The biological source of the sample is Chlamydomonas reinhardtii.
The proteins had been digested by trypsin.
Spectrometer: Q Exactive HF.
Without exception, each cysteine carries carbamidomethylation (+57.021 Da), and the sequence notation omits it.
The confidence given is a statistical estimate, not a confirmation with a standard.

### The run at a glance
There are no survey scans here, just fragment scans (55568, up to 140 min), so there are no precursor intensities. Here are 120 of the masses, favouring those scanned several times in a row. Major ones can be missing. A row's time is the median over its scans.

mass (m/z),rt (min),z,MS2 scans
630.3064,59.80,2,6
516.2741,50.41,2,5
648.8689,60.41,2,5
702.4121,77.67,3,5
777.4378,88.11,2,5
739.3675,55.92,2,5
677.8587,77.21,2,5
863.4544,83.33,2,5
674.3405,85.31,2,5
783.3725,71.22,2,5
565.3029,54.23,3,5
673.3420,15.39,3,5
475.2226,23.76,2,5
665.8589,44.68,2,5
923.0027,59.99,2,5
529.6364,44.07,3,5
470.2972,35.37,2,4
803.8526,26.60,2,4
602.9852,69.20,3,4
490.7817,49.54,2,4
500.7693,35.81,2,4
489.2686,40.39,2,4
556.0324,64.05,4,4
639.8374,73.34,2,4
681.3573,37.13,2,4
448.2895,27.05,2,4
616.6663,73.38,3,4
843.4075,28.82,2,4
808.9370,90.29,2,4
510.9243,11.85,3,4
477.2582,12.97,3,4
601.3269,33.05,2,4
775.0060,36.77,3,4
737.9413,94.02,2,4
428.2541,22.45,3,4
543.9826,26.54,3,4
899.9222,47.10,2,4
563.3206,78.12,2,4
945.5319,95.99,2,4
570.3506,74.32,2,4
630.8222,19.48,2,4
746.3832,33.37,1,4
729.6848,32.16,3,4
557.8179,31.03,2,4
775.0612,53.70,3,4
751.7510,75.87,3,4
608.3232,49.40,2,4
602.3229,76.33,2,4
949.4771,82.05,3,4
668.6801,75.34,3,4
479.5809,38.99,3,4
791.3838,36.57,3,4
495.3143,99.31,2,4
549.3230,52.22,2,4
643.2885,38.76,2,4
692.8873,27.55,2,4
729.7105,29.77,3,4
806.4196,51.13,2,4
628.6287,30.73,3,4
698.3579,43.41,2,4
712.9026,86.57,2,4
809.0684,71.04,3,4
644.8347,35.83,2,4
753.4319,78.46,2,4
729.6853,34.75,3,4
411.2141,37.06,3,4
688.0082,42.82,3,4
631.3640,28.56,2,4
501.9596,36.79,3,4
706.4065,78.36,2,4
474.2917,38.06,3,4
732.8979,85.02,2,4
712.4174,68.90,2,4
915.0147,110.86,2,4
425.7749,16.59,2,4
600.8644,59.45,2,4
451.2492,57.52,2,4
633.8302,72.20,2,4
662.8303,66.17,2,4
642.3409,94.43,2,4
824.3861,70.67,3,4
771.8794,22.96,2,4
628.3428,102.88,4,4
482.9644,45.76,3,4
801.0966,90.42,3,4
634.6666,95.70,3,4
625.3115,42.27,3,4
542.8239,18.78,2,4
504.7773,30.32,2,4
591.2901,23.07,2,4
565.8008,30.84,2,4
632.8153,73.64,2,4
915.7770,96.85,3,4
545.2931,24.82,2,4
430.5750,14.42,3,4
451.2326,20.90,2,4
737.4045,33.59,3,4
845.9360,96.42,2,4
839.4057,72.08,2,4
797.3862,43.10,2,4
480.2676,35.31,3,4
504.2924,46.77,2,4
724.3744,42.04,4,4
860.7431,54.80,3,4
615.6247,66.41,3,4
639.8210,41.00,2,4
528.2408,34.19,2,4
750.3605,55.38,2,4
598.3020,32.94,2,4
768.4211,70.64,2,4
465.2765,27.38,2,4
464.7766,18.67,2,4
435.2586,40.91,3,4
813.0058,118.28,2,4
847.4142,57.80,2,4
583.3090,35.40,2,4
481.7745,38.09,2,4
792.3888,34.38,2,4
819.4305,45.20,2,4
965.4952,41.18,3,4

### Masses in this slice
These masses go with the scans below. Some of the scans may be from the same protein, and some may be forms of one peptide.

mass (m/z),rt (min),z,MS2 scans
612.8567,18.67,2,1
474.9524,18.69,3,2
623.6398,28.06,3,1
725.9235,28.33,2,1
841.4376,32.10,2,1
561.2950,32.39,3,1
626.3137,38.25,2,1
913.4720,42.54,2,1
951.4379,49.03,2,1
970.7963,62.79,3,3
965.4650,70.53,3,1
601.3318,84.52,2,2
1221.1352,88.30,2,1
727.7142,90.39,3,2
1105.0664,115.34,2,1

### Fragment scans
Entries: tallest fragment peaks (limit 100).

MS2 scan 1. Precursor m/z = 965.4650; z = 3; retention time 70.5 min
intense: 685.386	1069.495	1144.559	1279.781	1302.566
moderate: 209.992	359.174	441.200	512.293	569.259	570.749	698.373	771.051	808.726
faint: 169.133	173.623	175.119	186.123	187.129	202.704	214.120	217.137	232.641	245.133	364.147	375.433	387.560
Best hit: IMNVIGEPVDEQGPIECSEVWSIHR
Estimated confidence: very likely, 90%
Protein: ATP synthase subunit beta, mitochondrial (ATP2, P38482)
Annotation: y1 at 175.12, a2 at 217.14, b2 at 245.13, b3 at 359.17, internal-EPVD at 441.20, y4 at 512.29, internal-PVDEQ at 569.26, y5 at 698.37, y18 2+ at 1069.50

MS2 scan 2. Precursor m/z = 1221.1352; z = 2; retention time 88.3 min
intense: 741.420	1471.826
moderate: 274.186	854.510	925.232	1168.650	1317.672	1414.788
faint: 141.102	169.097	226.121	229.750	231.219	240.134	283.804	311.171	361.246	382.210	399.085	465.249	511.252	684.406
Best hit: AEPAAAATTDAGFVSQVIGPVVDVR
Estimated confidence: very likely, 90%
Protein: ATP synthase subunit beta, mitochondrial (ATP2, P38482)
Annotation: internal-PA-CO at 141.10, internal-PA at 169.10, internal-PAA at 240.13, y2 at 274.19, internal-PAAA at 311.17, internal-PAAAA at 382.21, b6 at 511.25, y6 at 684.41, y7 at 741.42, y8 at 854.51, y11 at 1168.65, y13 at 1414.79, y14 at 1471.83

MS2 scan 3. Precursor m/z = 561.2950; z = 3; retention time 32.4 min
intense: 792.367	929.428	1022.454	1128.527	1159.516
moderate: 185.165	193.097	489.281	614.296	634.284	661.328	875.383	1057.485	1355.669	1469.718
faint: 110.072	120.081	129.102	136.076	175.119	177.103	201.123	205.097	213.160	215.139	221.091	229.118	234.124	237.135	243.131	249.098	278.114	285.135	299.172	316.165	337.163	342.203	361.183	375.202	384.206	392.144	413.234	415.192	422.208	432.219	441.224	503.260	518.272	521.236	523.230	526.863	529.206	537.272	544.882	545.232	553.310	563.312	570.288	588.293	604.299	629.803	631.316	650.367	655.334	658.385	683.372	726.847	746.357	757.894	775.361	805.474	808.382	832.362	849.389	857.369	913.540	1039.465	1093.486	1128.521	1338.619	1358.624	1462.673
Best hit: LVLEVAQHMGDNTVR
Estimated confidence: near certain, 99%
Protein: ATP synthase subunit beta, mitochondrial (ATP2, P38482)
Annotation: immonium H at 110.07, y1 at 175.12, a2 at 185.17, internal-TV at 201.12, b2 at 213.16, internal-EV at 229.12, internal-VAQ at 299.17, internal-AQH at 337.16, internal-VLE at 342.20, y4 at 489.28, b11-H2O 2+ at 588.29, y5 at 604.30, y11 2+ at 614.30, y6 at 661.33, y13-NH3 2+ at 726.85, y7 at 792.37, y8 at 929.43, y9-H2O at 1039.47, y9 at 1057.49, y10 at 1128.52, y12-H2O at 1338.62, y13 at 1469.72
Probably co-isolated: GYGFVHFEDQAAADR, charge 3, m/z 561.59; its peaks: b2 at 221.09, b3 at 278.11, y3 at 361.18, y4 at 432.22, y5 at 503.26, y6 at 631.32, b7 at 808.38, y8 at 875.38, y9 at 1022.45, y10 at 1159.52, y13 at 1462.67

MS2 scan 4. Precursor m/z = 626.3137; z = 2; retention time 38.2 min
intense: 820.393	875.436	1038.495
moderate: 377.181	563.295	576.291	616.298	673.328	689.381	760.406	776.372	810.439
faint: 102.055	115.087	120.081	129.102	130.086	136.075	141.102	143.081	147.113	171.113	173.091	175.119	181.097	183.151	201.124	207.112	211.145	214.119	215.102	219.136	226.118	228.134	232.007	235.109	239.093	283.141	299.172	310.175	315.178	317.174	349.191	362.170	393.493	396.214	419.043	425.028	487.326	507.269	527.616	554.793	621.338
Best hit: AAAYDALGALCR
Estimated confidence: near certain, 99%
Protein: Uncharacterized protein (CHLRE_26g756597v5, A0A2K3CN14)
Annotation: a2 at 115.09, immonium Y at 136.08, b2 at 143.08, internal-LG at 171.11, y1 at 175.12, internal-AY-CO at 207.11, b3 at 214.12, internal-AY at 235.11, b4 at 377.18, y5 at 576.29, y6 at 689.38, y7 at 760.41, y8 at 875.44, y9 at 1038.50

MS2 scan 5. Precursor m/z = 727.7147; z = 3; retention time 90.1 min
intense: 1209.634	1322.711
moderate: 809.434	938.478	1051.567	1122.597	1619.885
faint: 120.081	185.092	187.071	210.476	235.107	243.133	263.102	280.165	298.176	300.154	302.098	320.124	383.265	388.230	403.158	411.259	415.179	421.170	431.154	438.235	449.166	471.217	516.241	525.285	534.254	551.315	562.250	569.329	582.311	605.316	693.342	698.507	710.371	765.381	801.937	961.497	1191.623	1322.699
Best hit: FDGELPSILSALEVQGHNVR
Estimated confidence: near certain, 99%
Protein: ATP synthase subunit beta, mitochondrial (ATP2, P38482)
Annotation: immonium F at 120.08, internal-PS at 185.09, internal-GE at 187.07, a2 at 235.11, internal-EL at 243.13, b2 at 263.10, internal-LPS-H2O at 280.17, internal-LPS at 298.18, internal-GEL at 300.15, internal-DGE at 302.10, b3 at 320.12, y3 at 388.23, internal-LPSI at 411.26, internal-DGEL at 415.18, a4 at 421.17, b4-H2O at 431.15, b4 at 449.17, y4 at 525.29, a5 at 534.25, b5 at 562.25, internal-PSILSA at 569.33, y5 at 582.31, y11 2+ at 605.32, y6-NH3 at 693.34, y6 at 710.37, y15-NH3 2+ at 801.94, y7 at 809.43, y8 at 938.48, y9 at 1051.57, y10 at 1122.60, y11-H2O at 1191.62, y11 at 1209.63, y12 at 1322.71, y15 at 1619.89

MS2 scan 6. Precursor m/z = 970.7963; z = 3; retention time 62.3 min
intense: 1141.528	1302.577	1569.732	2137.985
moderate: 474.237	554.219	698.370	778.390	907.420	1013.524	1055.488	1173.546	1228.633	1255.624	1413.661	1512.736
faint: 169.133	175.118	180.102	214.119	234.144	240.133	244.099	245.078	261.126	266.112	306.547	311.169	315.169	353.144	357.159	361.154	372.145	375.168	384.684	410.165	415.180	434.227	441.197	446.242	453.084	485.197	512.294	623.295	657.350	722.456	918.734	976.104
Relative to scan 1, the neutral mass is about 15.99 Da heavier. The peaks in common include scan 1's y1, y4 and y5. Shifted by that mass: scan 1's b2 to 261.13, b3 to 375.17.
Best hit: IM[+15.9949]NVIGEPVDEQGPIECSEVWSIHR
Estimated confidence: near certain, 99%
Protein: ATP synthase subunit beta, mitochondrial (ATP2, P38482)
Annotation: y1 at 175.12, internal-NV at 214.12, internal-DE at 245.08, b2 at 261.13, b3-CH4SO at 311.17, b3-H2O at 357.16, internal-M[+15.9949]NV at 361.15, b3 at 375.17, internal-EPVD at 441.20, a4 at 446.24, b4 at 474.24, y4 at 512.29, y5 at 698.37, y8 at 1013.52, y9 at 1173.55, y10 at 1302.58, y12 at 1512.74, y13 at 1569.73, y18 at 2137.99

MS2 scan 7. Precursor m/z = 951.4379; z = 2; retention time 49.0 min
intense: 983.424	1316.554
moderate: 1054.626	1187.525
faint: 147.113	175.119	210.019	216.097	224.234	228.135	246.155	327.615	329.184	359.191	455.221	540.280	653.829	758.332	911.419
Best hit: SGITNIEGFPCADYTTR
Estimated confidence: very likely, 90%
Protein: 3-oxoacyl-[acyl-carrier-protein] synthase (CHLRE_07g335300v5, A8JCK1)
Annotation: y1 at 175.12, internal-TN at 216.10, internal-NI at 228.14, internal-ITN at 329.18, b4 at 359.19, b5-H2O at 455.22, y4 at 540.28, y8 at 983.42, y10 at 1187.53, y11 at 1316.55

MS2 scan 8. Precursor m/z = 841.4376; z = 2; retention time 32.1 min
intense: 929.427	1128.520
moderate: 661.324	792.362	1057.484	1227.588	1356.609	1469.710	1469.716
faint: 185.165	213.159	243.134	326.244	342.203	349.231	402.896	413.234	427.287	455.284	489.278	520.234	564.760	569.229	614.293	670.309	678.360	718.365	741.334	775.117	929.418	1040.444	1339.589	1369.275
The same neutral mass as scan 3, at another charge and at about the same time. Recurring here: scan 3's y4, y6, y7, y8, y9, y10, y11 2+ and y13.
Best hit: LVLEVAQHMGDNTVR
Estimated confidence: near certain, 99%
Protein: ATP synthase subunit beta, mitochondrial (ATP2, P38482)
Annotation: a2 at 185.17, b2 at 213.16, internal-LE at 243.13, b3 at 326.24, internal-VLE at 342.20, b4 at 455.28, y4 at 489.28, y9-H2O 2+ at 520.23, y10 2+ at 564.76, y11 2+ at 614.29, y6 at 661.32, y12-NH3 2+ at 670.31, y7 at 792.36, y8 at 929.43, y9-NH3 at 1040.44, y9 at 1057.48, y10 at 1128.52, y11 at 1227.59, y12-NH3 at 1339.59, y13 at 1469.72

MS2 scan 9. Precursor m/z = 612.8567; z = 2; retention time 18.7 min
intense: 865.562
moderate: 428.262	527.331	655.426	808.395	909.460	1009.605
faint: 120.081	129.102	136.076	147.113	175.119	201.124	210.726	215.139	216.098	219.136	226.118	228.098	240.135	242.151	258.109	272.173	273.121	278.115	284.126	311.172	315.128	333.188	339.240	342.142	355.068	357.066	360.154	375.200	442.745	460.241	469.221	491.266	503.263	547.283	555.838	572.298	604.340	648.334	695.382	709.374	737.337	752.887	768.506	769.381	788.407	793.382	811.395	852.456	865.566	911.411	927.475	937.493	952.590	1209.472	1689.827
Best hit: NTGSPIKVPVGR
Estimated confidence: near certain, 99%
Protein: ATP synthase subunit beta, mitochondrial (ATP2, P38482)
Annotation: y1 at 175.12, b2 at 216.10, b3 at 273.12, internal-PIK at 339.24, b4-H2O at 342.14, b4 at 360.15, y4 at 428.26, y5 at 527.33, y11 2+ at 555.84, prec-NH3 2+ at 604.34, y6 at 655.43, y7 at 768.51, y8 at 865.56, y9 at 952.59, y10 at 1009.61

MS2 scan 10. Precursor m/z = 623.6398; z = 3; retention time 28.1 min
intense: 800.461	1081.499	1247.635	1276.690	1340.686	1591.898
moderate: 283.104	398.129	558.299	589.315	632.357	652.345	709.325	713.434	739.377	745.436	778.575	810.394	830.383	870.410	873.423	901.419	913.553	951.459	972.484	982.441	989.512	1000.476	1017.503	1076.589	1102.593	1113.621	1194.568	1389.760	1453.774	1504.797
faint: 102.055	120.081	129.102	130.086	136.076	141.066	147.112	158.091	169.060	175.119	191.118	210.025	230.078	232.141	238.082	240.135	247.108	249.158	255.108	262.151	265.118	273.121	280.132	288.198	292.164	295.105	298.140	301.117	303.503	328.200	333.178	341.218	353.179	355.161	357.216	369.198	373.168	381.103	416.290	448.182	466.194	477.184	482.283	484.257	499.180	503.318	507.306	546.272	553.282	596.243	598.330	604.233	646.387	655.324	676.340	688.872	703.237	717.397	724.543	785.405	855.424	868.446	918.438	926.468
Best hit: EGNDLYREM[+15.9949]IESGVIK
Estimated confidence: near certain, 99%
Protein: ATP synthase subunit beta, mitochondrial (ATP2, P38482)
Annotation: a1 at 102.06, y1-H2O at 129.10, y1-NH3 at 130.09, immonium Y at 136.08, y1 at 147.11, b2-H2O at 169.06, a3 at 273.12, b3-H2O at 283.10, b3 at 301.12, internal-SGVI at 357.22, b4-H2O at 398.13, y4 at 416.29, y5 at 503.32, internal-REM[+15.9949]I at 546.27, y10 2+ at 589.32, y6 at 632.36, y7 at 745.44, b7-H2O at 830.38, y10-CH4SO at 1113.62, y11-CH4SO at 1276.69, y11 at 1340.69, y12 at 1453.77, y13-CH4SO at 1504.80

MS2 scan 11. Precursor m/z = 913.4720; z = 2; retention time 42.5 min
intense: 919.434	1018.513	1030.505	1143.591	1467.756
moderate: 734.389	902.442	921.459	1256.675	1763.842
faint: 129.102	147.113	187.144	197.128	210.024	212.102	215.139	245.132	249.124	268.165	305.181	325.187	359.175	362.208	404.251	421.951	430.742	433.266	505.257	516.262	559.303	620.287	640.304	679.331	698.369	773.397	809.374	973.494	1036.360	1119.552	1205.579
Best hit: MLNPNIIGAEHYNIAR
Estimated confidence: near certain, 99%
Protein: ATP synthase subunit beta, mitochondrial (ATP2, P38482)
Annotation: internal-NP at 212.10, b2 at 245.13, internal-LNP at 325.19, b3 at 359.18, y13 2+ at 734.39, y7 at 902.44, y8 at 973.49, y9 at 1030.51, y10 at 1143.59, y11 at 1256.68

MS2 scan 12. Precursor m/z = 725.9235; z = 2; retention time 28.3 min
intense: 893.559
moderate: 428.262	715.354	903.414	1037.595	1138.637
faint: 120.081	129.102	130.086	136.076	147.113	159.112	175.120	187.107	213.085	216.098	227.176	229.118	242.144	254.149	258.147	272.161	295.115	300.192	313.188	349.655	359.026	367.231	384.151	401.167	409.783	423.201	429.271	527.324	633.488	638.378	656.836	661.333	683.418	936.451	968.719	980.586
Against scan 9, the neutral mass is about 226.13 Da heavier. Shared peaks include that scan's y1, y4 and y5.
Best hit: VVNTGSPIK[+27.9949]VPVGR
Estimated confidence: very likely, 90%
Protein: ATP synthase subunit beta, mitochondrial (ATP2, P38482)
Annotation: y1 at 175.12, internal-NT at 216.10, internal-PVG at 254.15, b3 at 313.19, internal-PIK[+27.9949] at 367.23, y4 at 428.26, y5 at 527.32, y6 at 683.42, y8 at 893.56, y9 at 980.59, y10 at 1037.60, y11 at 1138.64

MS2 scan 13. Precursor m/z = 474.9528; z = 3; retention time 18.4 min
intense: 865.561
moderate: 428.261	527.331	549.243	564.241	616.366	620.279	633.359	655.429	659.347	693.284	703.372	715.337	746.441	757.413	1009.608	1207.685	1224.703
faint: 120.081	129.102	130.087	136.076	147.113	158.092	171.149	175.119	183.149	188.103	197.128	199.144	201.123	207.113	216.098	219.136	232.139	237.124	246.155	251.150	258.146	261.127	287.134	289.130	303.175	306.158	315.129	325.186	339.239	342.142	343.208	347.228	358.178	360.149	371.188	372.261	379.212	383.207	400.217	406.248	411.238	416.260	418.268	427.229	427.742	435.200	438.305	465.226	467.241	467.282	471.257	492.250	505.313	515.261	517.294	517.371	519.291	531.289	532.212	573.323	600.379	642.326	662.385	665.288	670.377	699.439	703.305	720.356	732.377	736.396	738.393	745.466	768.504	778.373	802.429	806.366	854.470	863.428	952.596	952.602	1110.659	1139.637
Relative to scan 12, the neutral mass is about 28.00 Da lighter. Shared peaks include that scan's y1, y4 and y5. Shifted by that mass: scan 12's y6 to 655.43, y8 to 865.56, y9 to 952.60, y10 to 1009.61, y11 to 1110.66.
Best hit: VVNTGSPIKVPVGR
Estimated confidence: near certain, 99%
Protein: ATP synthase subunit beta, mitochondrial (ATP2, P38482)
Annotation: y1-NH3 at 158.09, a2 at 171.15, y1 at 175.12, b2 at 199.14, y2 at 232.14, internal-PIK at 339.24, internal-NTGS at 360.15, y4-NH3 at 411.24, y4 at 428.26, internal-PIKV at 438.31, b5 at 471.26, y10 2+ at 505.31, y5 at 527.33, b13-NH3 2+ at 616.37, y6 at 655.43, y13 2+ at 662.39, y7 at 768.50, y8 at 865.56, y9 at 952.60, y10 at 1009.61, y11 at 1110.66, y12-NH3 at 1207.69, y12 at 1224.70
Probably co-isolated: ERYDEIANEMR, charge 3, m/z 475.89; its peaks: y2 at 306.16, y3 at 435.20, y4 at 549.24, b4 at 564.24, y5 at 620.28, b5 at 693.28, b6 at 806.37

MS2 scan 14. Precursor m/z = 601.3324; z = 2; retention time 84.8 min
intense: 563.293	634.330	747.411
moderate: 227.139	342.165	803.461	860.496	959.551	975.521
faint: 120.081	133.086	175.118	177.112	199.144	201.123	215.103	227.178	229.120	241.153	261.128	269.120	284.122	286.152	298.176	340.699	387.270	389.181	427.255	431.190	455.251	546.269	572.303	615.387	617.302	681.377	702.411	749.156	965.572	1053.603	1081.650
Best hit: [+27.9949]-VVDLLAPYQR
Estimated confidence: very likely, 90%
Protein: ATP synthase subunit beta, mitochondrial (ATP2, P38482)
Annotation: y1 at 175.12, a2 at 199.14, internal-VD at 215.10, b2 at 227.14, y2-NH3 at 286.15, b3 at 342.17, internal-PYQ at 389.18, a4 at 427.26, b4 at 455.25, y4-NH3 at 546.27, y4 at 563.29, y5-NH3 at 617.30, y5 at 634.33, y6 at 747.41, y7 at 860.50, y8 at 975.52

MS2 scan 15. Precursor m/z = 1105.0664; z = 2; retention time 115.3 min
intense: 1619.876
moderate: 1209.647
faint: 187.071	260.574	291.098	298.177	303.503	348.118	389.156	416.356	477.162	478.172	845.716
Best hit: [+27.9949]-FDGELPSILSALEVQGHNVR
Estimated confidence: long shot, 35%
Protein: ATP synthase subunit beta, mitochondrial (ATP2, P38482), if the peptide is right
Annotation: internal-GE at 187.07, b2 at 291.10, internal-LPS at 298.18, b3 at 348.12, b4 at 477.16, y11 at 1209.65, y15 at 1619.88

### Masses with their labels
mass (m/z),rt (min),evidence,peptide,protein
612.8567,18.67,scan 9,NTGSPIKVPVGR,ATP2
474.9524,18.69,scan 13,VVNTGSPIKVPVGR,ATP2
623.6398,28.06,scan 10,EGNDLYREM[+15.9949]IESGVIK,ATP2
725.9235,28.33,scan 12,VVNTGSPIK[+27.9949]VPVGR,ATP2
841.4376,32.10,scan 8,LVLEVAQHMGDNTVR,ATP2
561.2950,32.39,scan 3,LVLEVAQHMGDNTVR,ATP2
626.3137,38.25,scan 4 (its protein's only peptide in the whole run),AAAYDALGALCR,Uncharacterized protein (A0A2K3CN14) (rests on one peptide)
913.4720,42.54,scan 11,MLNPNIIGAEHYNIAR,ATP2
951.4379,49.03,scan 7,SGITNIEGFPCADYTTR,3-oxoacyl-[acyl-carrier-protein] synthase (A8JCK1)
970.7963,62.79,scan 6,IM[+15.9949]NVIGEPVDEQGPIECSEVWSIHR,ATP2
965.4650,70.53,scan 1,IMNVIGEPVDEQGPIECSEVWSIHR,ATP2
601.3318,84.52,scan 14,[+27.9949]-VVDLLAPYQR,ATP2
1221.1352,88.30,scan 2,AEPAAAATTDAGFVSQVIGPVVDVR,ATP2
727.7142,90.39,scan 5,FDGELPSILSALEVQGHNVR,ATP2
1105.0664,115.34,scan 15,[+27.9949]-FDGELPSILSALEVQGHNVR (only a guess),"ATP2, if the peptide is right"

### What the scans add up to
- Scans 1, 2, 3, 5, 6, 8, 9, 10, 11, 12, 13 and 14: 9 peptides of ATP synthase subunit beta, mitochondrial (ATP2, P38482). These scans cover residues 27-86, 102-115, 121-145, 166-175, 219-234 and 386-401 of its 574 residues. Scan 15 may belong here too.